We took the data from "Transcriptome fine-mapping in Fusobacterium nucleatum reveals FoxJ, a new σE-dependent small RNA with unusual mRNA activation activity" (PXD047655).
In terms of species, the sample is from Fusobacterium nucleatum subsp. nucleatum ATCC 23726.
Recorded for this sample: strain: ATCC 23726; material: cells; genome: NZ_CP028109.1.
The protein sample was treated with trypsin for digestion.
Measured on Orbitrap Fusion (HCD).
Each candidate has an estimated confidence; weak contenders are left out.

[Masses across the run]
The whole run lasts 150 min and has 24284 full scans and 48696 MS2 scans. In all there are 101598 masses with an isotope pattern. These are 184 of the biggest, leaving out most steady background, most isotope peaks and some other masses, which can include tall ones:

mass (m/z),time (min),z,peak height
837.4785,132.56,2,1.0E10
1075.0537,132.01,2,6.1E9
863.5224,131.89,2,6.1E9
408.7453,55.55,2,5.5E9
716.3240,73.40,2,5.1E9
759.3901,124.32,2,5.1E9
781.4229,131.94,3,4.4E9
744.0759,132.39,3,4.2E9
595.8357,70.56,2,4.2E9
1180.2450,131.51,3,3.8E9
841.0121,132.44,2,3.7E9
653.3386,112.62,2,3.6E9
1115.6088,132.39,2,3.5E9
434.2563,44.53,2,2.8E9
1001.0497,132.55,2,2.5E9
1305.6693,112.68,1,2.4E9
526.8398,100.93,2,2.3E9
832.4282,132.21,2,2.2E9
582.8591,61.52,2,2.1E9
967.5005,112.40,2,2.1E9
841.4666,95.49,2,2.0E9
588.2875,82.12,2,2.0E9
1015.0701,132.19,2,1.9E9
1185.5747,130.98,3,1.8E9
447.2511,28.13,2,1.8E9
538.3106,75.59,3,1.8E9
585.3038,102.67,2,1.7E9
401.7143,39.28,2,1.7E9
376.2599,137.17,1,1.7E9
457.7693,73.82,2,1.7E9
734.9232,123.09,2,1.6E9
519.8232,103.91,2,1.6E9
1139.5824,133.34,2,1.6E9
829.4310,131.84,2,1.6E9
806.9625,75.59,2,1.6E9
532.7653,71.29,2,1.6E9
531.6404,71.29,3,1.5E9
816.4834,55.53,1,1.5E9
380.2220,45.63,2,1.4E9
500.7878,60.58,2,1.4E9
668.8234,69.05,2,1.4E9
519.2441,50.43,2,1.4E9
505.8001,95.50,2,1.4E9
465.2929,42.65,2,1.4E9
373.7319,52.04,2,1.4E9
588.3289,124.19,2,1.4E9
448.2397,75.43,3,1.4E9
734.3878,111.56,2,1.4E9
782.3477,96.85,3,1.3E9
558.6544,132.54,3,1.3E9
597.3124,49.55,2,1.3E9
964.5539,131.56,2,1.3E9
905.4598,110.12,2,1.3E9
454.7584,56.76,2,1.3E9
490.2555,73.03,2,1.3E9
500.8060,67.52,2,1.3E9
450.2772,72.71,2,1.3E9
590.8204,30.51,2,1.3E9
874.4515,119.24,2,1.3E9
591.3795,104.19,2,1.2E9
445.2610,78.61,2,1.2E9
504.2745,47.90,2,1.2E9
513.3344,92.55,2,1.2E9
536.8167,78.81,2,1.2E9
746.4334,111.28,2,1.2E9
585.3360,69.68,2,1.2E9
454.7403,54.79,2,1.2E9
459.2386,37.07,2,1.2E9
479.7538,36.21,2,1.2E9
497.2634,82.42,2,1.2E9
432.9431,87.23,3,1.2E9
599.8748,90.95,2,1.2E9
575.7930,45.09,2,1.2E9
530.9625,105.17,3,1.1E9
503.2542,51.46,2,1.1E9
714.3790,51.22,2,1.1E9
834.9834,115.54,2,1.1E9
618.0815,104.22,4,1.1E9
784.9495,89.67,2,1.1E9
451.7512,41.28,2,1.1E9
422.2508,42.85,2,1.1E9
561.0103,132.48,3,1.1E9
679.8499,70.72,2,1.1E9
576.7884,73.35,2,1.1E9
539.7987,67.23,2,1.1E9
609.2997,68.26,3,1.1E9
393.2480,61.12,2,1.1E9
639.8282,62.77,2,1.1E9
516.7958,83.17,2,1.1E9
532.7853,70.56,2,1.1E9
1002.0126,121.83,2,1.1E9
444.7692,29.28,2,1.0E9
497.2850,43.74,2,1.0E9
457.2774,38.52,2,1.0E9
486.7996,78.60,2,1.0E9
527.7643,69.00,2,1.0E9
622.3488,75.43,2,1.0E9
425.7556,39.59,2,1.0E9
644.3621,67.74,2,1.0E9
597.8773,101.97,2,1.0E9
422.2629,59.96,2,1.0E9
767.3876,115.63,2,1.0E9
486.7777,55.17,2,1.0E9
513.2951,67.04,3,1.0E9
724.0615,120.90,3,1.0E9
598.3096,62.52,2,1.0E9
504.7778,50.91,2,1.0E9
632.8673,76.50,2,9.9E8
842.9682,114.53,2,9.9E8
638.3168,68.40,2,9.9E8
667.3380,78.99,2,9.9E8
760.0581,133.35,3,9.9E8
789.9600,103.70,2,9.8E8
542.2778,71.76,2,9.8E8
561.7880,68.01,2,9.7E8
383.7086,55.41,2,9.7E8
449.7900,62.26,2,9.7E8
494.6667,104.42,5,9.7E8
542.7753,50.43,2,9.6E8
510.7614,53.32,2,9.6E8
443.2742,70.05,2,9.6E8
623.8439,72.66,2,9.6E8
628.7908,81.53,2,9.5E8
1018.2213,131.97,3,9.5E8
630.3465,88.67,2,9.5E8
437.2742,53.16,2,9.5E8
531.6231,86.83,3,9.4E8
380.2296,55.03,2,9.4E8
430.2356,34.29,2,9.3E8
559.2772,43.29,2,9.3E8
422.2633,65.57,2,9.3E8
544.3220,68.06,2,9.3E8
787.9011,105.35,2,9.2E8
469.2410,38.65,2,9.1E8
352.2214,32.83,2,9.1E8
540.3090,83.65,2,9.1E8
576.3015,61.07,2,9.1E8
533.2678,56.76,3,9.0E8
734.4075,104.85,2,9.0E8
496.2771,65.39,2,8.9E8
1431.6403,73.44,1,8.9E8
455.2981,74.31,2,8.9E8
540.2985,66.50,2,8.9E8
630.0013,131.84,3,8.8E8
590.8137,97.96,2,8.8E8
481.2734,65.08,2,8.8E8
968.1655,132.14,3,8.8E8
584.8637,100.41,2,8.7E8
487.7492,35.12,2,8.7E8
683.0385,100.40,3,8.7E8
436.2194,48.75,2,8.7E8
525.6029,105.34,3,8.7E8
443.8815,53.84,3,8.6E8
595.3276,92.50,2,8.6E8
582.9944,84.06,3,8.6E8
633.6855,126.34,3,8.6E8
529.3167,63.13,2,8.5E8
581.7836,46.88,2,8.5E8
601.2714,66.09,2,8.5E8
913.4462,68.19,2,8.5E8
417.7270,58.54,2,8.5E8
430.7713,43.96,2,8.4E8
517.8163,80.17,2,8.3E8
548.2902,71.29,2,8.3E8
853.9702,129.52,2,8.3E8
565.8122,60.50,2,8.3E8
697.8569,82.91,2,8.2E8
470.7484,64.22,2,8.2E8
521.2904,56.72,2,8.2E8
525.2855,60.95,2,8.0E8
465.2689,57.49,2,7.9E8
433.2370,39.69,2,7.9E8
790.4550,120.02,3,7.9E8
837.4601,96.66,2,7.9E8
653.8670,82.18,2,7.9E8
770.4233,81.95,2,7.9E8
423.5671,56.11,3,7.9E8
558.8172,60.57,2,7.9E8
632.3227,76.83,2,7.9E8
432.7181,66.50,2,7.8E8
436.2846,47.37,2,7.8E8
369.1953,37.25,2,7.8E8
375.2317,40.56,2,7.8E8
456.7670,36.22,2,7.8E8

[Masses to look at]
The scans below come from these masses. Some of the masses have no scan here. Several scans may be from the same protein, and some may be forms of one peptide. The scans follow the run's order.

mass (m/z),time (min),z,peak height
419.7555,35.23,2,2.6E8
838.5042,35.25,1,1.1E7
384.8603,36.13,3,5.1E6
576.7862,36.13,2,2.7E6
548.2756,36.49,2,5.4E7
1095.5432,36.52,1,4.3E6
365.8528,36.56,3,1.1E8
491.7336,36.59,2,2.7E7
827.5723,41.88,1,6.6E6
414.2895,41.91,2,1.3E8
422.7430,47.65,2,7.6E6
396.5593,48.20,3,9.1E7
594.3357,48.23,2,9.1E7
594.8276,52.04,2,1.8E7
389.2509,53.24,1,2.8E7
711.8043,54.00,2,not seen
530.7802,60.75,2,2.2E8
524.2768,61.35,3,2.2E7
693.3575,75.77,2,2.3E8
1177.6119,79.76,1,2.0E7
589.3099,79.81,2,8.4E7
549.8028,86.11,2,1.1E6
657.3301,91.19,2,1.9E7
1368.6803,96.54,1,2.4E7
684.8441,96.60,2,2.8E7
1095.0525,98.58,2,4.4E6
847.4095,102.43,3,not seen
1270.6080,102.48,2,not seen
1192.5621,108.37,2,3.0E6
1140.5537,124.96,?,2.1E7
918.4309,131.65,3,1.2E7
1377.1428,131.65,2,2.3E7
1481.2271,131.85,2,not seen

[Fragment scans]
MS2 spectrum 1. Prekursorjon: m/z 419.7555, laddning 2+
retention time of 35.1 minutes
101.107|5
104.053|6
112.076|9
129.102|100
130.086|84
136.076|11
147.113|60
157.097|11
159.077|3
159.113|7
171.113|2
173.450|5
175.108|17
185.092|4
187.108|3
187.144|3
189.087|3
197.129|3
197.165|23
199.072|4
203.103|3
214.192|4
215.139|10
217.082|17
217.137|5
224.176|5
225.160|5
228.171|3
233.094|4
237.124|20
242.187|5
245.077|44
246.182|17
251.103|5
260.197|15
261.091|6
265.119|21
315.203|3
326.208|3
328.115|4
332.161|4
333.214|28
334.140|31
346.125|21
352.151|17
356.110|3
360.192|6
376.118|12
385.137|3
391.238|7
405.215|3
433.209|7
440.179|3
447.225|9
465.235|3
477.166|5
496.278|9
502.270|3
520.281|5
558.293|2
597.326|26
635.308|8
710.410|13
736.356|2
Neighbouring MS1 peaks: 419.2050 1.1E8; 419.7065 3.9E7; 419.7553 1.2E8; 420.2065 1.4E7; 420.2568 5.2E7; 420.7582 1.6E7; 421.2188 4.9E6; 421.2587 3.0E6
Peak annotations: y(1)-H2O at 129.102, y(1)-NH3 at 130.086, y(1) at 147.113, internal TYS-H2O at 334.140, y(3) at 333.214, y(5) at 597.326, y(2) at 246.182, internal TYS at 352.151, y(6) at 710.410, imm Y at 136.076, y(4) at 496.278, b(2)-NH3 at 225.160, a(1) at 101.107, b(2) at 242.187, b(2)-H2O at 224.176, a(2) at 214.192, internal ITYS at 465.235, y(2)-H2O at 228.171, y(3)-H2O at 315.203, b(3)-NH3 at 326.208
Assignment: KITYSVK
Match confidence: high, 99%
Not ruled out: none found
From: 4-hydroxy-3-methylbut-2-enyl diphosphate reductase (ispH, Q8RI52)
Probably mixed in: TTDEMIK (2+, m/z 419.20): b(2) at 203.103, y(2) at 260.197, y(3) at 391.238, y(4) at 520.281, y(5) at 635.308, y(6) at 736.356

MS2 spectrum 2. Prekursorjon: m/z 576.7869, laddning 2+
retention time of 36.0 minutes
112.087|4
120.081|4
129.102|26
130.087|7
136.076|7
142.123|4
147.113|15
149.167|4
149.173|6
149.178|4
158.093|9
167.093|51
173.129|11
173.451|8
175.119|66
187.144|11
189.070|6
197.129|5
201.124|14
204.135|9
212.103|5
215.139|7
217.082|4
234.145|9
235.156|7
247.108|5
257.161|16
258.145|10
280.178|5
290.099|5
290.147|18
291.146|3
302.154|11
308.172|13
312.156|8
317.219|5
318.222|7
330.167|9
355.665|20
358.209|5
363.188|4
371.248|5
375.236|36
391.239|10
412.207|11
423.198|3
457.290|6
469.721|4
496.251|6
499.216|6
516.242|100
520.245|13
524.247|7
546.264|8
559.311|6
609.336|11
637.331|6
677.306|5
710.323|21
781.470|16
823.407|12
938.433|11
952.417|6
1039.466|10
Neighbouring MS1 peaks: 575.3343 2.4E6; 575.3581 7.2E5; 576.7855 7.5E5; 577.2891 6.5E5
Peak annotations: y(4) at 516.242, y(1) at 175.119, y(5) at 710.323, y(5) 2+ at 355.665, y(2) at 290.147, y(8) 2+ at 520.245, internal LH(cam) at 308.172, y(6) at 823.407, a(2) at 187.144, a(5) at 609.336, y(7) at 938.433, y(6) 2+ at 412.207, b(3) at 330.167, y(1)-NH3 at 158.093, b(3)-H2O at 312.156, b(2) at 215.139, internal TDLH(cam) at 524.247, b(5) at 637.331, y(4)-NH3 at 499.216, b(2)-H2O at 197.129, internal LH(cam)-CO at 280.178, y(7) 2+ at 469.721, imm R-NH3 at 112.087, internal TD at 217.082, internal DLH(cam) at 423.198
Assignment: ITDLH(cam)PEDR
Match confidence: fairly high, 90%
Not ruled out: none found
From: 4-hydroxy-3-methylbut-2-enyl diphosphate reductase (ispH, Q8RI52)

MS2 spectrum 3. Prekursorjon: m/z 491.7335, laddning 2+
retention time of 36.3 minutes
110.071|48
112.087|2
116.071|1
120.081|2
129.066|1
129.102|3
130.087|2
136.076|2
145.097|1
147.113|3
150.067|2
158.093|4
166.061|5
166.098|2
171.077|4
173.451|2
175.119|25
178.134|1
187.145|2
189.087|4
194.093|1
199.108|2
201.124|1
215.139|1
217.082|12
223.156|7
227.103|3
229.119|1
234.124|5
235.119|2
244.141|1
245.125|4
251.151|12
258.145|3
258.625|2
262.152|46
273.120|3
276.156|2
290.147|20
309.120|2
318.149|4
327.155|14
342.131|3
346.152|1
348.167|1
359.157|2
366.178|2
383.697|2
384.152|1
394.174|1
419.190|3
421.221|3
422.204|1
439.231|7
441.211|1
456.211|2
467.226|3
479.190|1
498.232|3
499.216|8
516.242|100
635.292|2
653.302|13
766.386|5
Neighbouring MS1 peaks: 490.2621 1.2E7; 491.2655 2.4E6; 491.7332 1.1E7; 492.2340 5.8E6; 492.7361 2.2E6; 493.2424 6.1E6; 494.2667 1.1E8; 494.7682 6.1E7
Against scan 2, the neutral mass is about 170.11 Da lighter. The peaks in common include that scan's y(1), y(2) and y(4). Moved by the same mass, divided by the ion's charge: scan 2's b(5) to 467.226 (b(4) here), y(6) to 653.302 (y(5) here), y(6) 2+ to 327.155 (y(5) 2+ here).
Peak annotations: y(4) at 516.242, imm H at 110.071, y(1) at 175.119, y(2) at 290.147, y(5) 2+ at 327.155, y(5) at 653.302, internal LH at 251.151, b(2) at 217.082, y(4)-NH3 at 499.216, a(4) at 439.231, internal LH-CO at 223.156, y(6) at 766.386, a(2) at 189.087, y(5)-H2O 2+ at 318.149, y(1)-NH3 at 158.093, b(4) at 467.226, internal PE at 227.103, y(3) at 419.190, y(2)-NH3 at 273.120, internal PED at 342.131, y(4)-H2O at 498.232, internal PE-CO at 199.108, internal DLH at 366.178, imm R-NH3 at 112.087, y(4) 2+ at 258.625, internal HP at 235.119, y(5)-H2O at 635.292, y(6) 2+ at 383.697, internal DL-CO at 201.124, internal HPED at 479.190, internal DL at 229.119, y(7) 2+ at 441.211
Assignment: TDLHPEDR
Match confidence: high, 99%
Not ruled out: none found
From: 4-hydroxy-3-methylbut-2-enyl diphosphate reductase (ispH, Q8RI52)

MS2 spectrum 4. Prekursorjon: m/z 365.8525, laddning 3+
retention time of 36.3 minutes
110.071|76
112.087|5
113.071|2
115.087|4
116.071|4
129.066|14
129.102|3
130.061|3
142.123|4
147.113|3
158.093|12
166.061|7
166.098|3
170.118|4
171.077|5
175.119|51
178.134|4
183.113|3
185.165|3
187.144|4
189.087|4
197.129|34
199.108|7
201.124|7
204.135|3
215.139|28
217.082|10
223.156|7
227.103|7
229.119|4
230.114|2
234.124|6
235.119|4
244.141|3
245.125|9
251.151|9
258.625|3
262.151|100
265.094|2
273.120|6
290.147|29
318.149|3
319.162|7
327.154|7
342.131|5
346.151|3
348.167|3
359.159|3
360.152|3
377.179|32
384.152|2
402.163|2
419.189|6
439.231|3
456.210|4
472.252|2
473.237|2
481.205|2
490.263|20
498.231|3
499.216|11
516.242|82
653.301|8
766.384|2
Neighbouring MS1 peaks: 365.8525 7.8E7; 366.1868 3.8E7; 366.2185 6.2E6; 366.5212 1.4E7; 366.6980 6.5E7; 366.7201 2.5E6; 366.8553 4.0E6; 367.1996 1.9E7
Against scan 2, the neutral mass is about 57.02 Da lighter. Shared peaks include that scan's b(2), y(1), y(2) and y(4). Shifted by that mass, divided by the ion's charge: that scan's y(5) to 653.301, y(5) 2+ to 327.154, y(6) to 766.384.
Peak annotations: y(4) at 516.242, imm H at 110.071, y(1) at 175.119, b(2)-H2O at 197.129, y(2) at 290.147, b(2) at 215.139, y(1)-NH3 at 158.093, y(4)-NH3 at 499.216, internal TD at 217.082, internal LH at 251.151, y(5) at 653.301, internal PE at 227.103, internal LH-CO at 223.156, internal PE-CO at 199.108, y(5) 2+ at 327.154, internal DL-CO at 201.124, y(3) at 419.189, y(2)-NH3 at 273.120, internal PED at 342.131, imm R-NH3 at 112.087, internal TD-CO at 189.087, a(2) at 187.144, internal DL at 229.119, internal HP at 235.119, y(4) 2+ at 258.625, y(5)-H2O 2+ at 318.149, y(4)-H2O at 498.231, y(6) at 766.384, y(3)-NH3 at 402.163
Assignment: ITDLHPEDR
Match confidence: high, 99%
Not ruled out: none found
From: 4-hydroxy-3-methylbut-2-enyl diphosphate reductase (ispH, Q8RI52)

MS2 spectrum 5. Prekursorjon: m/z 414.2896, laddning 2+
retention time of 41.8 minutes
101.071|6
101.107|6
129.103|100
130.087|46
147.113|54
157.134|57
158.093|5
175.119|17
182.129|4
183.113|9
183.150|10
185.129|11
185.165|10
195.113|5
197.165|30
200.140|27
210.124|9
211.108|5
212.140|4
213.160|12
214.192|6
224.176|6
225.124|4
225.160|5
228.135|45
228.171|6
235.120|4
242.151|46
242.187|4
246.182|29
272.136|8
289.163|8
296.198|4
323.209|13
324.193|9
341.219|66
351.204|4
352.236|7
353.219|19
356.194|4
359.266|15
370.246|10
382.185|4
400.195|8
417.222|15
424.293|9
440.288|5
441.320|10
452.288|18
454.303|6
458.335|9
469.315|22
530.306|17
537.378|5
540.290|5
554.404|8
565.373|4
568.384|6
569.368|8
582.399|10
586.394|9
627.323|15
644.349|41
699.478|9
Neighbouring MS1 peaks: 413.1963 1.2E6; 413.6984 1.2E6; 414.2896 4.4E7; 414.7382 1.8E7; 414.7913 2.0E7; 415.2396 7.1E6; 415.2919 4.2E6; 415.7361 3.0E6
Peak annotations: y(1)-H2O at 129.103, internal IQV at 341.219, y(1) at 147.113, y(1)-NH3 at 130.087, y(2) at 246.182, b(4) at 469.315, b(3)-NH3 at 353.219, b(4)-NH3 at 452.288, y(3) at 359.266, b(3) at 370.246, b(5) at 582.399, a(4) at 441.320, y(5) at 586.394, y(6) at 699.478, y(4) at 458.335, y(5)-NH3 at 569.368, a(5) at 554.404, b(3)-H2O at 352.236, internal IQVI at 454.303, a(2) at 214.192, imm Q at 101.071, b(2)-H2O at 224.176, a(1) at 101.107, y(2)-H2O at 228.171, b(2)-NH3 at 225.160, internal QVIV at 440.288, b(2) at 242.187, b(5)-NH3 at 565.373
Assignment: KIQVIVK
Match confidence: high, 99%
Not ruled out: none found
From: 4-hydroxy-3-methylbut-2-enyl diphosphate reductase (ispH, Q8RI52)

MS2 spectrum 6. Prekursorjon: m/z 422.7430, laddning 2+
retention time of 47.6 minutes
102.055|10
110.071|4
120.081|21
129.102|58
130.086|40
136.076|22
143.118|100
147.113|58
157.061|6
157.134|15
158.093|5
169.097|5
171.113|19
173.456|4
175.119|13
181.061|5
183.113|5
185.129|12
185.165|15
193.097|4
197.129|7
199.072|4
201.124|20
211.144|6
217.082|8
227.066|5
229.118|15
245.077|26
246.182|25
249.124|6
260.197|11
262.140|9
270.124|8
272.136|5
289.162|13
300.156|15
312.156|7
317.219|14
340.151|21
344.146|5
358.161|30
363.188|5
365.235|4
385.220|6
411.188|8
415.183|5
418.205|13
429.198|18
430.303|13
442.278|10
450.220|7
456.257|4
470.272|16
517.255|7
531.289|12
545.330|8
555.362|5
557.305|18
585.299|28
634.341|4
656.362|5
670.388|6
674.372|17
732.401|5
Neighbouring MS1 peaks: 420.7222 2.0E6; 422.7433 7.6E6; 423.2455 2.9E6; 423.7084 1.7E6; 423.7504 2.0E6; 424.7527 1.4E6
Peak annotations: a(2) at 143.118, y(1) at 147.113, y(1)-H2O at 129.102, y(1)-NH3 at 130.086, internal EDL at 358.161, y(2) at 246.182, internal EDL-H2O at 340.151, b(2) at 171.113, internal EDLA at 429.198, y(6) at 674.372, b(3) at 300.156, y(3) at 317.219, y(4) at 430.303, imm E at 102.055, y(5) at 545.330, b(4) at 415.183, y(6)-H2O at 656.362, internal VED at 344.146
Assignment: AVEDLAVK
Match confidence: high, 99%
Not ruled out: none found
From: 4-hydroxy-3-methylbut-2-enyl diphosphate reductase (ispH, Q8RI52)

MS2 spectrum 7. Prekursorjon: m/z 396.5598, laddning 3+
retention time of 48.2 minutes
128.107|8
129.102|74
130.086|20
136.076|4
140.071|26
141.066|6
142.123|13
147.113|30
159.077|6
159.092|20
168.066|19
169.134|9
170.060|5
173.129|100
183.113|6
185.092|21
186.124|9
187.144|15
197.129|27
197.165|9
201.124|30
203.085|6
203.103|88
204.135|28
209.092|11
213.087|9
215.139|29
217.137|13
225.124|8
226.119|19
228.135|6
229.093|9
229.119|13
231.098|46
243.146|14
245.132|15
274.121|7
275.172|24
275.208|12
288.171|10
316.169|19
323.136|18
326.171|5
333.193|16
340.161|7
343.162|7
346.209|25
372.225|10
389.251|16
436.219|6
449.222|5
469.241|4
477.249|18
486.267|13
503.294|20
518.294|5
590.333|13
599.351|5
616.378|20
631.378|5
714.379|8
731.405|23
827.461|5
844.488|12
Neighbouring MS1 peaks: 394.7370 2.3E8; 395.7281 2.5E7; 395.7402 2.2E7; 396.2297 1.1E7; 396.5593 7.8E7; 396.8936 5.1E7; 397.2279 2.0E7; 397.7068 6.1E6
Peak annotations: y(1)-H2O at 129.102, y(1) at 147.113, b(2) at 215.139, b(2)-H2O at 197.129, y(6) at 731.405, y(4) at 503.294, y(5) at 616.378, y(1)-NH3 at 130.086, y(3) at 389.251, a(2) at 187.144, y(4)-NH3 at 486.267, y(2) at 275.208, y(7) at 844.488, y(3)-NH3 at 372.225, y(6)-NH3 at 714.379, internal DLN at 343.162, y(5)-NH3 at 599.351, b(3)-H2O at 326.171, y(7)-NH3 at 827.461
Assignment: ITELDLNNKK
Match confidence: high, 99%
Not ruled out: none found
From: 4-hydroxy-3-methylbut-2-enyl diphosphate reductase (ispH, Q8RI52)

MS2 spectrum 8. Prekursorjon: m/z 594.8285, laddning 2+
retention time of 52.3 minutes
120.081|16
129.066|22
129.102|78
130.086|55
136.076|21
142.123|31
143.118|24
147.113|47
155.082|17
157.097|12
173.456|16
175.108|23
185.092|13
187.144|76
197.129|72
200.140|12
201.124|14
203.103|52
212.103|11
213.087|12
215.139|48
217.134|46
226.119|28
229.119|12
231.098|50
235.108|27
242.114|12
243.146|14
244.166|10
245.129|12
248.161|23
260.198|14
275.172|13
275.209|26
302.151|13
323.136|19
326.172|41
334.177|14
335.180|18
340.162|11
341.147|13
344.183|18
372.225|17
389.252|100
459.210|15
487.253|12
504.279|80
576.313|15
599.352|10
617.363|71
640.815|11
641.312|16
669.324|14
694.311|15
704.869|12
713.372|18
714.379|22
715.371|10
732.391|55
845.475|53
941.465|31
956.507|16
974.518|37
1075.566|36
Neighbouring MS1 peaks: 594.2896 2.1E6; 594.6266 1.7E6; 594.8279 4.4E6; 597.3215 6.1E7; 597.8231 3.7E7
Peak annotations: y(4) at 504.279, y(1)-H2O at 129.102, a(2) at 187.144, b(2)-H2O at 197.129, y(5) at 617.363, y(6) at 732.391, y(1)-NH3 at 130.086, y(7) at 845.475, internal TE-CO at 203.103, internal TE at 231.098, b(2) at 215.139, y(1) at 147.113, b(3)-H2O at 326.172, y(8) at 974.518, y(9) at 1075.566, y(2) at 275.209, y(6)-H2O at 714.379, b(3) at 344.183, y(3)-H2O at 372.225, y(8)-H2O at 956.507, internal TELD at 459.210, internal LD-CO at 201.124, y(4)-NH3 at 487.253, internal LD at 229.119, internal TE-H2O at 213.087, y(5)-H2O at 599.352
Assignment: ITELDLNDKK
Match confidence: fairly high, 95%
Not ruled out: none found
From: 4-hydroxy-3-methylbut-2-enyl diphosphate reductase (ispH, Q8RI52) (or a close relative)

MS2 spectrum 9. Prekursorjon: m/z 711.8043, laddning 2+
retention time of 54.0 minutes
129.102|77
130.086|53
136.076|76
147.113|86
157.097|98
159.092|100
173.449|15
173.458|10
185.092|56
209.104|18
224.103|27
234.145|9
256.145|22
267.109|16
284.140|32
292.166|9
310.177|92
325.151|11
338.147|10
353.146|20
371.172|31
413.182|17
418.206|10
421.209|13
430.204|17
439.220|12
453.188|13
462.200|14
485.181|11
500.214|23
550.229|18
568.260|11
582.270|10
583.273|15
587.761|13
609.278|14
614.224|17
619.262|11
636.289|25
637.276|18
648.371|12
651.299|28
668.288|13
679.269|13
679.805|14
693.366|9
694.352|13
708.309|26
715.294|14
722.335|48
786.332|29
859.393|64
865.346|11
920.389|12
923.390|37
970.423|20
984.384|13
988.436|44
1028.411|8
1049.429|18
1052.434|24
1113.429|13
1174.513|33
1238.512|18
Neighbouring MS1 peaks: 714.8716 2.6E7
Peak annotations: imm W at 159.092, a(2) at 157.097, y(2) at 310.177, y(1) at 147.113, y(1)-H2O at 129.102, imm Y at 136.076, y(7)-CH4SO at 859.393, b(2) at 185.092, y(1)-NH3 at 130.086, y(6)-CH4SO at 722.335, y(8)-CH4SO at 988.436, y(7) at 923.390, y(9)-CH4SO at 1174.513, internal PW at 284.140, b(3) at 371.172, y(6) at 786.332, y(5)-CH4SO at 651.299, b(6) at 708.309, y(10)-CH4SO 2+ at 636.289, y(8) at 1052.434, b(4) at 500.214, internal PW-CO at 256.145, b(9)-CH4SO at 1049.429, internal HA at 209.104, b(5) at 637.276, y(9) at 1238.512, internal PWE at 413.182, internal EH at 267.109, y(5) at 715.294, parent-CH4SO 2+ at 679.805, a(5) at 609.278, y(7) 2+ at 462.200, y(7)-H2O 2+ at 453.188, b(8) at 984.384, y(10) 2+ at 668.288, b(9) at 1113.429, y(3)-H2O at 421.209, y(3) at 439.220, b(8)-CH4SO at 920.389, y(4) at 568.260, internal EHAM(ox) at 485.181, b(5)-H2O at 619.262, internal EHA at 338.147, y(2)-H2O at 292.166
Assignment: SPWEHAM(ox)EEYK
Match confidence: high, 99%
Not ruled out: none found
From: 4-hydroxy-3-methylbut-2-enyl diphosphate reductase (ispH, Q8RI52)

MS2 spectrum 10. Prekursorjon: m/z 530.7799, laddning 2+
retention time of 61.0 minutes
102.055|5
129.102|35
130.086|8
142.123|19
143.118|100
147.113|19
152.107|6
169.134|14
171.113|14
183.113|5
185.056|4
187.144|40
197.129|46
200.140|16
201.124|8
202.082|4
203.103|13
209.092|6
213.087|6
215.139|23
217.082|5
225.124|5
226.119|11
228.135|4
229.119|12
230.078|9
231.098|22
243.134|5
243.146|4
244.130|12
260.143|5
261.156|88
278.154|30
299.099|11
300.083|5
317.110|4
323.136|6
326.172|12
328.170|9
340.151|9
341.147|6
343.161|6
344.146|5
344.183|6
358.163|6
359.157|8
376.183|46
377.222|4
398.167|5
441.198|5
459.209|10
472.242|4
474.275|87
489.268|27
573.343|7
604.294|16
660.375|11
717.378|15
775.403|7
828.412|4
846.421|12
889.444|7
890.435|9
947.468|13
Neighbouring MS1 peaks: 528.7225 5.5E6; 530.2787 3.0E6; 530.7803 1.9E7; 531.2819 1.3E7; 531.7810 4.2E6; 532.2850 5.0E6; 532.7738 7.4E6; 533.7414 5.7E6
Compared with scan 8, the neutral mass is about 128.10 Da lighter. Recurring here: that scan's b(2), b(3) and y(1). Shifted by that mass: scan 8's y(4) to 376.183 (y(3) here), y(5) to 489.268 (y(4) here), y(6) to 604.294 (y(5) here), y(7) to 717.378 (y(6) here), y(8) to 846.421 (y(7) here).
Peak annotations: b(2)-H2O at 197.129, y(3) at 376.183, a(2) at 187.144, y(1)-H2O at 129.102, y(4) at 489.268, b(2) at 215.139, y(1) at 147.113, y(5) at 604.294, y(6) at 717.378, y(8) at 947.468, y(7) at 846.421, b(3)-H2O at 326.172, y(2)-H2O at 244.130, internal TELD at 459.209, internal ELD-H2O at 340.151, y(1)-NH3 at 130.086, y(3)-NH3 at 359.157, b(3) at 344.183, internal DLN at 343.161, internal ELD at 358.163, imm E at 102.055, y(7)-H2O at 828.412, y(4)-NH3 at 472.242
Assignment: ITELDLNDK
Match confidence: fairly high, 95%
Not ruled out: none found
From: 4-hydroxy-3-methylbut-2-enyl diphosphate reductase (ispH, Q8RI52) (or a close relative)

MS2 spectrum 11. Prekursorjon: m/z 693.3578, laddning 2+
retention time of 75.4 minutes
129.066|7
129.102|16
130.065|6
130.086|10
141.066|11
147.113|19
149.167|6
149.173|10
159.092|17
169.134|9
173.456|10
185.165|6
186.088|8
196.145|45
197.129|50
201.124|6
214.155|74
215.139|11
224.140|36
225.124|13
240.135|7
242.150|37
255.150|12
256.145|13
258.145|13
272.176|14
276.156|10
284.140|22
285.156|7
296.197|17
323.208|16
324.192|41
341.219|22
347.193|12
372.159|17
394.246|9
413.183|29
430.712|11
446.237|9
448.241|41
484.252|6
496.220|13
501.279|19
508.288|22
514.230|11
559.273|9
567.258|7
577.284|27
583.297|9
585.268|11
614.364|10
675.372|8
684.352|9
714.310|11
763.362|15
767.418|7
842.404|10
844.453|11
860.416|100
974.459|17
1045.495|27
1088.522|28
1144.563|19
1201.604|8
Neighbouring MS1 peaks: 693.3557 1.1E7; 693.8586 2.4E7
Peak annotations: y(7) at 860.416, a(2) at 214.155, y(4) at 448.241, b(3)-NH3 at 324.192, b(2) at 242.150, b(2)-H2O at 224.140, internal PWE at 413.183, y(5) at 577.284, y(9) at 1045.495, internal PW at 284.140, b(5)-H2O at 508.288, b(3) at 341.219, y(10) at 1144.563, y(1) at 147.113, imm W at 159.092, y(8) at 974.459, b(3)-H2O at 323.208, y(1)-H2O at 129.102, y(6) at 763.362, y(2)-H2O at 258.145, internal PW-CO at 256.145, b(2)-NH3 at 225.124, y(3) at 347.193, internal PWETAE at 714.310, internal PWET at 514.230, y(7) 2+ at 430.712, internal PWETA at 585.268, y(2) at 276.156, y(1)-NH3 at 130.086, y(7)-H2O at 842.404, parent-H2O 2+ at 684.352, b(4)-H2O at 394.246, y(5)-H2O at 559.273, internal AN at 186.088, internal VAN at 285.156
Assignment: QLVANPWETAEK
Match confidence: high, 99%
Not ruled out: none found
From: 4-hydroxy-3-methylbut-2-enyl diphosphate reductase (ispH, Q8RI52)

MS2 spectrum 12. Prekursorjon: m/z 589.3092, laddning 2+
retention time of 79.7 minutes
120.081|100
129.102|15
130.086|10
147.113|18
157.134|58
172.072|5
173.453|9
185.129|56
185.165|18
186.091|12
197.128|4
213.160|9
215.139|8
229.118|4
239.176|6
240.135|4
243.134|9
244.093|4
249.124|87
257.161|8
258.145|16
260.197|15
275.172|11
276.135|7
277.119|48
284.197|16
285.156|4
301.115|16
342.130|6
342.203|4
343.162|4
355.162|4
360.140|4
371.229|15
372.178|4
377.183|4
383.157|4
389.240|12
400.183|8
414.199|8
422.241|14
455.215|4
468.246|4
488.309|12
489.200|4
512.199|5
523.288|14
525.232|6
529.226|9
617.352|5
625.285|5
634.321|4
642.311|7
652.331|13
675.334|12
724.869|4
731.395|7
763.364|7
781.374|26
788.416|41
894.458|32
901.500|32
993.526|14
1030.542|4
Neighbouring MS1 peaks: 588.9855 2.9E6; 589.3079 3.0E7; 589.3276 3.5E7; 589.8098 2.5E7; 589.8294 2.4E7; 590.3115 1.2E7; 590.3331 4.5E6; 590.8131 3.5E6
Peak annotations: imm F at 120.081, a(2) at 249.124, b(2) at 277.119, y(7) at 788.416, y(8) at 901.500, y(1) at 147.113, internal GNE at 301.115, y(3)-H2O at 371.229, y(2) at 260.197, y(1)-H2O at 129.102, y(3) at 389.240, y(4) at 488.309, y(1)-NH3 at 130.086, internal EI at 243.134, internal GNEV at 400.183, internal EIGN at 414.199, internal EI-CO at 215.139, y(6) at 731.395, y(5) at 617.352, internal GN at 172.072, internal VEL at 342.203, internal NE at 244.093, internal NEV at 343.162, y(9) at 1030.542, internal EV at 229.118, internal IGN at 285.156
Assignment: FEIGNEVELK
Match confidence: high, 99%
Not ruled out: none found
From: 4-hydroxy-3-methylbut-2-enyl diphosphate reductase (ispH, Q8RI52)

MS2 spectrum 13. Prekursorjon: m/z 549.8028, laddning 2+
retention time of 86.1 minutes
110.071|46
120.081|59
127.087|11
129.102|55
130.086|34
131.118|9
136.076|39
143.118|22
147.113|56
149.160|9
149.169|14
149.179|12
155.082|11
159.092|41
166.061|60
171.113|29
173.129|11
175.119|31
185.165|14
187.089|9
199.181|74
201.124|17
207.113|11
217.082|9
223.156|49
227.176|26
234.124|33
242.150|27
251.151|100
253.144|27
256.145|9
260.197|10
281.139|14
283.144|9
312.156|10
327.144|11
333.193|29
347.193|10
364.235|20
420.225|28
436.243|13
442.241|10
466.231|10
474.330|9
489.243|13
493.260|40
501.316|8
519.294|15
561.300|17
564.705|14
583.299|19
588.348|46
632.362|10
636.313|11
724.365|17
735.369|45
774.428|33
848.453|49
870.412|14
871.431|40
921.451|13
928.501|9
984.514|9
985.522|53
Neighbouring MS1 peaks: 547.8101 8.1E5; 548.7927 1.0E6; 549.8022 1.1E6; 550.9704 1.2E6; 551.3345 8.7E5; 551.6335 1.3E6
Peak annotations: b(2) at 251.151, y(1) at 147.113, y(1)-H2O at 129.102, y(8) at 985.522, a(2) at 223.156, y(7) at 848.453, imm H at 110.071, y(6) at 735.369, imm W at 159.092, y(8) 2+ at 493.260, y(1)-NH3 at 130.086, y(2) at 333.193, y(3) at 420.225, b(3) at 364.235, y(4) at 519.294
Assignment: IHISEVSWK
Match confidence: high, 99%
Not ruled out: none found
From: 4-hydroxy-3-methylbut-2-enyl diphosphate reductase (ispH, Q8RI52)

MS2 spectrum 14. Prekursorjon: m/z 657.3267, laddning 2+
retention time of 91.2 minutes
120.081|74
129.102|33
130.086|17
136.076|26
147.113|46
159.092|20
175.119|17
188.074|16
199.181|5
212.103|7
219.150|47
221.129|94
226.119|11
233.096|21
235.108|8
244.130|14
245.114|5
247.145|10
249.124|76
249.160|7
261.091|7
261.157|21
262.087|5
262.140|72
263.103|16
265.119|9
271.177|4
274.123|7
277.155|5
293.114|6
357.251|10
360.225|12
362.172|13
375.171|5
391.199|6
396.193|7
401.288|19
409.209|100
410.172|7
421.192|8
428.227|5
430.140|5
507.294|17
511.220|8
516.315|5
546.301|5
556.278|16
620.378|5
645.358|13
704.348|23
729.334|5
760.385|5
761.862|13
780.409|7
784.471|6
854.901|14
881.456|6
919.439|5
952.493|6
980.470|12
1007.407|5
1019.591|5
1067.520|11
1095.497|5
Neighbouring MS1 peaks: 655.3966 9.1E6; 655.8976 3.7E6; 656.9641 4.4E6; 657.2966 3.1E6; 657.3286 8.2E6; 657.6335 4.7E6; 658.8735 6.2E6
Peak annotations: imm F at 120.081, a(2) at 219.150, y(1) at 147.113, y(1)-H2O at 129.102, y(2) at 261.157, y(1)-NH3 at 130.086, y(4) at 507.294, y(2)-NH3 at 244.130, b(3) at 362.172, y(3) at 360.225, y(9) at 1067.520, b(2) at 247.145, internal C(cam)IF at 421.192, y(6) at 780.409, y(7) at 881.456, y(8) at 952.493, internal TC(cam)I at 375.171, y(5) at 620.378
Assignment: VFDATC(cam)IFVNK
Match confidence: fairly high, 90%
Not ruled out: none found
From: 4-hydroxy-3-methylbut-2-enyl diphosphate reductase (ispH, Q8RI52)

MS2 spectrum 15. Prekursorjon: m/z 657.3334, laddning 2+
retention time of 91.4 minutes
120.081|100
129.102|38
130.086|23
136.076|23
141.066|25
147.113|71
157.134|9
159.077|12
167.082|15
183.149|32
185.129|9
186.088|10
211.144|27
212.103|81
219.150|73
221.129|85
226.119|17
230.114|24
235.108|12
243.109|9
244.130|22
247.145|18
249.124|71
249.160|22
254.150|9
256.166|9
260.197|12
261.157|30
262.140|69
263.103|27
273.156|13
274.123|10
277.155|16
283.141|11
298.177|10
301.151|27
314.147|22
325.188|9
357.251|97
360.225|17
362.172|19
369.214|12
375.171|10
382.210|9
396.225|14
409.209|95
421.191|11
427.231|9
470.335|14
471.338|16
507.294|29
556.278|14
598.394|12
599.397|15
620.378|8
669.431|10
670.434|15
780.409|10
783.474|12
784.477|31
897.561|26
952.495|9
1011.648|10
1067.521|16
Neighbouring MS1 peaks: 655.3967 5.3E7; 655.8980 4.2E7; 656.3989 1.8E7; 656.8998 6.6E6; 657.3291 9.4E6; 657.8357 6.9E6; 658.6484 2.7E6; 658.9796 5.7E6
The same precursor as scan 14 and at about the same time. The peaks in common include scan 14's y(1), y(2), y(3), y(4), y(5), y(6), y(8) and y(9).
Peak annotations: imm F at 120.081, a(2) at 219.150, y(1) at 147.113, y(1)-H2O at 129.102, y(2) at 261.157, y(4) at 507.294, y(1)-NH3 at 130.086, y(2)-NH3 at 244.130, b(3) at 362.172, b(2) at 247.145, y(3) at 360.225, y(9) at 1067.521, internal C(cam)IF at 421.191, internal TC(cam)I at 375.171, y(6) at 780.409, y(8) at 952.495, y(5) at 620.378
Assignment: VFDATC(cam)IFVNK
Match confidence: high, 99%
Not ruled out: none found
From: 4-hydroxy-3-methylbut-2-enyl diphosphate reductase (ispH, Q8RI52)

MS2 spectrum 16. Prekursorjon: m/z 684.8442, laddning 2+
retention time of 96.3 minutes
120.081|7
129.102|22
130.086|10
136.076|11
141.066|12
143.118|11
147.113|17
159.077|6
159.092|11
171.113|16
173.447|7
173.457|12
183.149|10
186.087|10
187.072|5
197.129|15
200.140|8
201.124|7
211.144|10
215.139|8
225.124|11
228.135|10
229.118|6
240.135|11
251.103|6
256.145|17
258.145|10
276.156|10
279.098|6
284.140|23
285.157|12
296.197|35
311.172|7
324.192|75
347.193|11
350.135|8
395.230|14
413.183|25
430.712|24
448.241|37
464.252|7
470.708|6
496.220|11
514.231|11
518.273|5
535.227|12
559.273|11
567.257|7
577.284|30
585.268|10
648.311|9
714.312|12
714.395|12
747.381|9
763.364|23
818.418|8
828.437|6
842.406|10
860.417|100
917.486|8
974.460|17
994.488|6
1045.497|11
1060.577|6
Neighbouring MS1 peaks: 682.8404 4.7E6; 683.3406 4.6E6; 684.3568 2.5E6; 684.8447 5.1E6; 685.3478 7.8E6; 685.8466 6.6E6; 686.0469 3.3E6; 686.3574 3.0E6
Compared with scan 11, the neutral mass is about 17.03 Da lighter. The peaks in common include that scan's y(3), y(4), y(5), y(6), y(7), y(7) 2+, y(8) and y(9). Moved by the same mass: scan 11's b(2) to 225.124, b(3) to 324.192.
Peak annotations: y(7) at 860.417, b(3) at 324.192, y(4) at 448.241, a(3) at 296.197, y(5) at 577.284, internal PWE at 413.183, y(7) 2+ at 430.712, y(6) at 763.364, internal PW at 284.140, y(1)-H2O at 129.102, y(8) at 974.460, internal PW-CO at 256.145, y(1) at 147.113, a(2) at 197.129, b(4) at 395.230, internal VAN at 285.157, internal PWETAE at 714.312, y(9) at 1045.497, internal PWET at 514.231, y(3) at 347.193, y(5)-H2O at 559.273, imm W at 159.092, b(2) at 225.124, y(1)-NH3 at 130.086, y(7)-H2O at 842.406, y(2) at 276.156, internal PWETA at 585.268, y(2)-H2O at 258.145, internal AN at 186.087
Assignment: (pyro)-QLVANPWETAEK
Match confidence: high, 99%
Not ruled out: none found
From: 4-hydroxy-3-methylbut-2-enyl diphosphate reductase (ispH, Q8RI52)
Probably mixed in: VAPGHNEIVPLVNPVNAWK (3+, m/z 685.38): b(2) at 171.113, y(4) at 518.273, y(6) at 714.395, b(8) at 818.418, y(7) at 828.437, b(9) at 917.486

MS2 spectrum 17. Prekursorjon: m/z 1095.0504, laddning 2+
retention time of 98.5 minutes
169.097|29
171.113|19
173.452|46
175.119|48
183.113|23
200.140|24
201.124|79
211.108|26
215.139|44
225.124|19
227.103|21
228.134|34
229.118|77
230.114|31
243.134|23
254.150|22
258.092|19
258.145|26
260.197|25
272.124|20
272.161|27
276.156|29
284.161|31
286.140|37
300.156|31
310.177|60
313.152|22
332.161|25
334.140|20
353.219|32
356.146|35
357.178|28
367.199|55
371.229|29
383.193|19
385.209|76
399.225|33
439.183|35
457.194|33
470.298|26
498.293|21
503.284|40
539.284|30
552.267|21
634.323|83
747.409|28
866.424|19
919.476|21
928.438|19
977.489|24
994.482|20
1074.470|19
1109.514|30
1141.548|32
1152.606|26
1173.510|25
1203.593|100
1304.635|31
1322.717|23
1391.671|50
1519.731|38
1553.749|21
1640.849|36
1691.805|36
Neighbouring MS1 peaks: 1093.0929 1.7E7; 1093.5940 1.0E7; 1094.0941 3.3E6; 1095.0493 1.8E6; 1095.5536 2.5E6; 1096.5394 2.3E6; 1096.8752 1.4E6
Peak annotations: y(10) at 1203.593, y(5) at 634.323, a(2) at 201.124, b(2) at 229.118, b(4) at 385.209, b(3)-H2O at 310.177, b(4)-H2O at 367.199, y(12) at 1391.671, internal IT at 215.139, y(4) at 503.284, y(14) at 1519.731, internal STP at 286.140, y(16) at 1691.805, internal PEE at 356.146, internal NI at 228.134, internal TPEE at 457.194, y(11) at 1304.635, internal TAG at 230.114, y(2) at 276.156, y(3)-H2O at 371.229, y(6) at 747.409, internal NIE at 357.178, internal GIT at 272.161, y(2)-H2O at 258.145, a(5) at 470.298, b(2)-H2O at 211.108, internal NI-CO at 200.140, y(8) at 977.489, internal IE at 243.134, internal GIT-H2O at 254.150, internal PE at 227.103, b(5) at 498.293, internal GI at 171.113, internal IE-H2O at 225.124
Assignment: EVVGITAGASTPEETIMNIEK
Match confidence: high, 99%
Not ruled out: none found
From: 4-hydroxy-3-methylbut-2-enyl diphosphate reductase (ispH, Q8RI52)

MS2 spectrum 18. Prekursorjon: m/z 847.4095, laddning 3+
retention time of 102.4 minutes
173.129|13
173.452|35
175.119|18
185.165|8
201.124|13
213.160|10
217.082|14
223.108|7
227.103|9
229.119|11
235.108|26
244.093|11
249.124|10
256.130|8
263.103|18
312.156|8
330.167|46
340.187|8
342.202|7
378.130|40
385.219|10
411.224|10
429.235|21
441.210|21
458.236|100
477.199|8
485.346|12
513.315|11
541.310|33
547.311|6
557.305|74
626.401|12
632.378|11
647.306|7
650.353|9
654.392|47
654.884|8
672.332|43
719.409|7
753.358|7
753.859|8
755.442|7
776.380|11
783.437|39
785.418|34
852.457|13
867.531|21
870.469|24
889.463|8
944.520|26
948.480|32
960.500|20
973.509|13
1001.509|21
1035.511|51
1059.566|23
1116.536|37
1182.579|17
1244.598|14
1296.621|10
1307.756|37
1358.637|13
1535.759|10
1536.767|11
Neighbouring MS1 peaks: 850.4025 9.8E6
Peak annotations: y(4) at 458.236, y(5) at 557.305, y(9) at 1035.511, b(6) at 654.392, internal IES at 330.167, y(6) at 672.332, b(7) at 783.437, b(10) at 1116.536, y(7) at 785.418, b(5) at 541.310, y(8) at 948.480, internal FS at 235.108, b(8) at 870.469, internal VIES at 429.235, y(4)-NH3 at 441.210, b(9) at 1001.509, y(1) at 175.119, y(10) at 1182.579, internal ES at 217.082, b(11) at 1244.598, a(9) at 973.509, b(12) at 1358.637, internal VE-CO at 201.124, b(8)-H2O at 852.457, a(6) at 626.401, internal VE at 229.119, a(5) at 513.315, internal DQ at 244.093, internal VI at 213.160, b(3) at 385.219, y(11) at 1296.621, internal DVP at 312.156, internal VI-CO at 185.165, b(13) 2+ isotope at 753.859, internal VIE at 342.202, a(7) at 755.442, b(13) 2+ at 753.358
Assignment: RVEGVIESMDQNFSYLDVPGER
Match confidence: high, 99%
Not ruled out: none found
From: 4-hydroxy-3-methylbut-2-enyl diphosphate reductase (ispH, Q8RI52)

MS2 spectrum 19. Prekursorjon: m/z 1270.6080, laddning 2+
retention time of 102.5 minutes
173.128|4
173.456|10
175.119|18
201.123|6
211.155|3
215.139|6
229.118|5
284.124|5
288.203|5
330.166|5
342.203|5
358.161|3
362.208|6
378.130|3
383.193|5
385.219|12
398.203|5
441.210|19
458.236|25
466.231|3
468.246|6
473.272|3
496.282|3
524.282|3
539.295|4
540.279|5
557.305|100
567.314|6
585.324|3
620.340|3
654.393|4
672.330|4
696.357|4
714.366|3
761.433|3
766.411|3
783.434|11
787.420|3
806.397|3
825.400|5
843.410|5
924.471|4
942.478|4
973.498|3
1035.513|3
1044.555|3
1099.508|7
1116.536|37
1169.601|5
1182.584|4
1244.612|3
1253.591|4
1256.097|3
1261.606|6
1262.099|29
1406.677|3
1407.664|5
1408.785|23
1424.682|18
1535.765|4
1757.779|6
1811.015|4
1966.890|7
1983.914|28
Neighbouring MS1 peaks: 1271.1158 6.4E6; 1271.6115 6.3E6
Same neutral mass as scan 18, at another charge and at about the same time. Recurring here: scan 18's b(7), b(10), y(1), y(4), y(5), y(6), y(9) and y(10).
Peak annotations: y(5) at 557.305, b(10) at 1116.536, parent-NH3 2+ at 1262.099, b(17) at 1983.914, y(4) at 458.236, y(4)-NH3 at 441.210, y(1) at 175.119, y(12) at 1424.682, b(3) at 385.219, b(7) at 783.434, b(10)-NH3 at 1099.508, b(17)-NH3 at 1966.890, parent-H2O 2+ at 1261.606, y(15) at 1757.779, internal VE-CO at 201.123, y(12)-NH3 at 1407.664, internal VE at 229.118, internal IES at 330.166, internal PGE at 284.124, internal VPGE at 383.193, y(5)-NH3 at 540.279, internal VIE at 342.203, y(6) at 672.330, y(5)-H2O at 539.295, y(10) at 1182.584, b(6) at 654.393, b(7)-NH3 at 766.411, b(5)-NH3 at 524.282, y(12)-H2O at 1406.677, y(9) at 1035.513
Assignment: RVEGVIESMDQNFSYLDVPGER
Match confidence: high, 99%
Not ruled out: none found
From: 4-hydroxy-3-methylbut-2-enyl diphosphate reductase (ispH, Q8RI52)

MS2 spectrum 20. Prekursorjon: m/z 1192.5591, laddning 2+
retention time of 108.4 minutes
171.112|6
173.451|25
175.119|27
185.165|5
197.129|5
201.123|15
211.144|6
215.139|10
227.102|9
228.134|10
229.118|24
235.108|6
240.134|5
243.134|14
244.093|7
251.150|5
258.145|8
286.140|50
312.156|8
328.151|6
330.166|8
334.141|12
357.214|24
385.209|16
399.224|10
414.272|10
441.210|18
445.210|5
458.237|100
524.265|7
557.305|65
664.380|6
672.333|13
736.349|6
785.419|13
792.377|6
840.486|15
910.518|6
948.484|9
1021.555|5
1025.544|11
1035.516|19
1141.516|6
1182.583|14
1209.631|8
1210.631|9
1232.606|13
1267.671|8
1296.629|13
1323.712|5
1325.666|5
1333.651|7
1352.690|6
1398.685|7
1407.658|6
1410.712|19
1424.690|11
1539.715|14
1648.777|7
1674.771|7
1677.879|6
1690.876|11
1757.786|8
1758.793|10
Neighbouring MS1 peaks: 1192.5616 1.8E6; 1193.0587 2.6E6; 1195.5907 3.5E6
Relative to scan 19, the neutral mass is about 156.10 Da lighter. Recurring here: scan 19's y(1), y(4), y(5), y(6), y(9), y(10), y(12) and y(15). Shifted by that mass: scan 19's b(3) to 229.118 (b(2) here).
Peak annotations: y(4) at 458.237, y(5) at 557.305, b(3) at 286.140, y(1) at 175.119, b(2) at 229.118, a(4) at 357.214, y(9) at 1035.516, y(4)-NH3 at 441.210, b(4) at 385.209, a(2) at 201.123, internal IE at 243.134, y(13) at 1539.715, y(10) at 1182.583, y(6) at 672.333, y(7) at 785.419, y(11) at 1296.629, y(12) at 1424.690, y(15) isotope at 1758.793, internal IE-CO at 215.139, internal EGVI at 399.224, y(8) at 948.484, internal DVP at 312.156, a(3) at 258.145, y(15) at 1757.786, internal IES at 330.166, internal DQ at 244.093, y(12)-NH3 at 1407.658, internal FS at 235.108, internal VP at 197.129
Assignment: VEGVIESMDQNFSYLDVPGER
Match confidence: high, 99%
Not ruled out: none found
From: 4-hydroxy-3-methylbut-2-enyl diphosphate reductase (ispH, Q8RI52)

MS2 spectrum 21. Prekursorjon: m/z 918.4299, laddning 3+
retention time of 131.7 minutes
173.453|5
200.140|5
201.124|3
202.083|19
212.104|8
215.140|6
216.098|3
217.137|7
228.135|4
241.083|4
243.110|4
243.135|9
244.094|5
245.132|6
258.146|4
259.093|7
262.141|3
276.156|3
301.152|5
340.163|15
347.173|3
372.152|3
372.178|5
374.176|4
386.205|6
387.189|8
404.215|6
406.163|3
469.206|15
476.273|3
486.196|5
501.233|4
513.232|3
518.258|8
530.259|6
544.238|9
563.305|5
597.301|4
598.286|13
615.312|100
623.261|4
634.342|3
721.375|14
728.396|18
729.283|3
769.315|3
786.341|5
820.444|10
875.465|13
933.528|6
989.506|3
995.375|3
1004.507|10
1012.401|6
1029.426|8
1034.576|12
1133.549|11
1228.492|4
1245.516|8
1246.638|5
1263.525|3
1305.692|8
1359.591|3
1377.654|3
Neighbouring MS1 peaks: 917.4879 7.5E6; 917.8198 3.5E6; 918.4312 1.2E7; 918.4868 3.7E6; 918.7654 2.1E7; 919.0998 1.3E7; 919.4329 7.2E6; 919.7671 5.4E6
Peak annotations: y(5) at 615.312, b(2) at 202.083, y(6) at 728.396, internal PNQ at 340.163, internal PNQE at 469.206, y(5)-NH3 at 598.286, y(7) at 875.465, y(9) at 1133.549, y(8) at 1004.507, internal LE at 243.135, b(5) at 544.238, b(9) at 1029.426, b(11)-H2O at 1245.516, y(3)-NH3 at 387.189, y(4) at 518.258, internal PN at 212.104, internal LM-CO at 217.137, internal EE at 259.093, b(9)-NH3 at 1012.401, y(3) at 404.215, y(3)-H2O at 386.205, internal LM at 245.132, internal LE-CO at 215.140, y(10) at 1246.638, b(3) at 301.152, internal NE at 244.094, internal NENQ at 486.196, b(7) at 786.341, internal LEE at 372.178, y(5)-H2O at 597.301, internal NQ at 243.110, y(4)-NH3 at 501.233, internal EE-H2O at 241.083, internal MLE at 374.176, y(2)-H2O at 258.146, b(7)-NH3 at 769.315, internal ENQ at 372.152, internal NE-CO at 216.098, b(12)-NH3 at 1359.591, internal EEF at 406.163, b(11) at 1263.525, y(2) at 276.156, internal SL at 201.124
Assignment: SNVNENQNEFSLMLEEFLPNQEK
Match confidence: high, 99%
Not ruled out: none found
From: 4-hydroxy-3-methylbut-2-enyl diphosphate reductase (ispH, Q8RI52)

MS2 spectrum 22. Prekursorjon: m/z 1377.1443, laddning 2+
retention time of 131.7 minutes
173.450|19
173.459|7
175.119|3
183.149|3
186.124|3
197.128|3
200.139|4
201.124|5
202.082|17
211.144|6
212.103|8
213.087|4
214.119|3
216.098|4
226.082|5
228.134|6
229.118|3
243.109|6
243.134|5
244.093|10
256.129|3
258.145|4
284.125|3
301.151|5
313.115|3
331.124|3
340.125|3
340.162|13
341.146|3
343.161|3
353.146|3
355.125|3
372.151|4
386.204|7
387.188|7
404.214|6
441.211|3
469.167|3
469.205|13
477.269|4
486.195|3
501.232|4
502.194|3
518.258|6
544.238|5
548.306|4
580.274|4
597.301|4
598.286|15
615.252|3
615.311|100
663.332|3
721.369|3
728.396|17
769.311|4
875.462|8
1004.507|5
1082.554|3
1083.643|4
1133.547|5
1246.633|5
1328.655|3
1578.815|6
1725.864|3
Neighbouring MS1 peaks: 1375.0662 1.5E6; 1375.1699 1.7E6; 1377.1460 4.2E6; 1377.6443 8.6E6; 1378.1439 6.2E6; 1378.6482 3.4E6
The same neutral mass as scan 21, at another charge and at about the same time. Recurring here: scan 21's y(3), y(4), y(5), y(6), y(7), y(8), y(9) and y(10).
Peak annotations: y(5) at 615.311, b(2) at 202.082, y(6) at 728.396, y(5)-NH3 at 598.286, internal PNQ at 340.162, internal PNQE at 469.205, internal NE at 244.093, internal PN at 212.103, y(7) at 875.462, y(3)-H2O at 386.204, y(3)-NH3 at 387.188, internal LP at 211.144, y(4) at 518.258, y(3) at 404.214, internal NQ at 243.109, y(8) at 1004.507, b(3) at 301.151, y(10) at 1246.633, b(5) at 544.238, internal LE at 243.134, internal SL at 201.124, internal NE-H2O at 226.082, y(9) at 1133.547, internal ENQ at 372.151, y(4)-NH3 at 501.232, internal NE-CO at 216.098, y(2)-H2O at 258.145, y(5)-H2O at 597.301, b(7)-NH3 at 769.311, internal VNE at 343.161, internal NENQ at 486.195, internal NV at 214.119, internal LP-CO at 183.149, internal NV-CO at 186.124, b(3)-NH3 at 284.125
Assignment: SNVNENQNEFSLMLEEFLPNQEK
Match confidence: high, 99%
Not ruled out: none found
From: 4-hydroxy-3-methylbut-2-enyl diphosphate reductase (ispH, Q8RI52)

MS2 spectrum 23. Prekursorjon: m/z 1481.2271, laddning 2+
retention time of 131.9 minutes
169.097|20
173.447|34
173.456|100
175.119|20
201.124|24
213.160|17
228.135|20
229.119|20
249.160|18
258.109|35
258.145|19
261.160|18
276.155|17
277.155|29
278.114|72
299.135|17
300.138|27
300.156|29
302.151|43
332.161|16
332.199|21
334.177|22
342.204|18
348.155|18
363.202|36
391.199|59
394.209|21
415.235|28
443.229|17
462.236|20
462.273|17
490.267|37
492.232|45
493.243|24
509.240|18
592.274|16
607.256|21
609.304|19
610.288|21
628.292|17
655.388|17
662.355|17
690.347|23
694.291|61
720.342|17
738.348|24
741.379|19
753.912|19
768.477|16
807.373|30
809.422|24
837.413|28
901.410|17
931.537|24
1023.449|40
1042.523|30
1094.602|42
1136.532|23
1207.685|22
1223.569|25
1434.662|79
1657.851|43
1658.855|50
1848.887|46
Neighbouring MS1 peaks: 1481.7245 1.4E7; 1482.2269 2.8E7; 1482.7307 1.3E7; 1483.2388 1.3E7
Peak annotations: y(13) at 1434.662, b(3) at 278.114, y(6) at 694.291, b(4) at 391.199, y(17) at 1848.887, y(4) at 492.232, internal PGF at 302.151, y(9) at 1023.449, b(5) at 490.267, a(4) at 363.202, y(7) at 807.373, internal VEA at 300.156, internal PGFL at 415.235, b(8) at 837.413, y(11) at 1223.569, a(8) at 809.422, y(10) at 1136.532, b(7) at 690.347, internal GYL at 334.177, y(5) at 607.256, internal AFL at 332.199, y(2)-H2O at 258.145, internal EAF at 348.155, internal LVE at 342.204, a(5) at 462.273, internal PNS at 299.135, internal PNSLSE at 628.292, a(7) at 662.355, y(2) at 276.155
Assignment: GGYLVEAFLYPGFLPNSLSEISDSEEK
Match confidence: high, 99%
Not ruled out: none found
From: 4-hydroxy-3-methylbut-2-enyl diphosphate reductase (ispH, Q8RI52)

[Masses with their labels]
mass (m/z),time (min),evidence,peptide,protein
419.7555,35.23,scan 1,KITYSVK,ispH
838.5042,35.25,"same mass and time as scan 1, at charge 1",KITYSVK,ispH
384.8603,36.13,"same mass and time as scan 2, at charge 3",ITDLH(cam)PEDR,ispH
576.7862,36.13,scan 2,ITDLH(cam)PEDR,ispH
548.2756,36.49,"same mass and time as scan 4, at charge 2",ITDLHPEDR,ispH
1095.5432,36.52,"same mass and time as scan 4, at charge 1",ITDLHPEDR,ispH
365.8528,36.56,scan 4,ITDLHPEDR,ispH
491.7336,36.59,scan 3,TDLHPEDR,ispH
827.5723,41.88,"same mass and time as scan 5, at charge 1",KIQVIVK,ispH
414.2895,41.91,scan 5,KIQVIVK,ispH
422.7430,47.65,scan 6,AVEDLAVK,ispH
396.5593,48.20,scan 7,ITELDLNNKK,ispH
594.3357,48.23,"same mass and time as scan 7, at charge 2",ITELDLNNKK,ispH
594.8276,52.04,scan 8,ITELDLNDKK,ispH (or a close relative)
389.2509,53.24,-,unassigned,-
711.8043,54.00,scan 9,SPWEHAM(ox)EEYK,ispH
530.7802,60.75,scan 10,ITELDLNDK,ispH (or a close relative)
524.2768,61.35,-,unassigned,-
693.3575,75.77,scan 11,QLVANPWETAEK,ispH
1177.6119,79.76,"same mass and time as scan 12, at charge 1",FEIGNEVELK,ispH
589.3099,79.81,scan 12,FEIGNEVELK,ispH
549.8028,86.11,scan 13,IHISEVSWK,ispH
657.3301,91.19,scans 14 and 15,VFDATC(cam)IFVNK,ispH
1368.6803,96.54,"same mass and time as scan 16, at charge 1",(pyro)-QLVANPWETAEK,ispH
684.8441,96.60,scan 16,(pyro)-QLVANPWETAEK,ispH
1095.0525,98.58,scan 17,EVVGITAGASTPEETIMNIEK,ispH
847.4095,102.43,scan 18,RVEGVIESMDQNFSYLDVPGER,ispH
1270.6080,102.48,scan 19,RVEGVIESMDQNFSYLDVPGER,ispH
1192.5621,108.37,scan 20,VEGVIESMDQNFSYLDVPGER,ispH
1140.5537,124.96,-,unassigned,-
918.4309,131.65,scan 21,SNVNENQNEFSLMLEEFLPNQEK,ispH
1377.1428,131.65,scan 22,SNVNENQNEFSLMLEEFLPNQEK,ispH
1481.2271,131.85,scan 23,GGYLVEAFLYPGFLPNSLSEISDSEEK,ispH

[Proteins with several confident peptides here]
- Scans 1, 2, 3, 4, 5, 6, 7, 8, 9, 10, 11, 12, 13, 14, 15, 16, 17, 18, 19, 20, 21, 22 and 23: 18 peptides of 4-hydroxy-3-methylbut-2-enyl diphosphate reductase (ispH, Q8RI52). These scans cover residues 96-106, 205-212, 259-279, 288-332, 404-430, 435-441, 454-460, 503-511, 617-625, 633-644, 691-710 and 721-731 of its 827 residues. 2 of the peptides could also come from a close relative.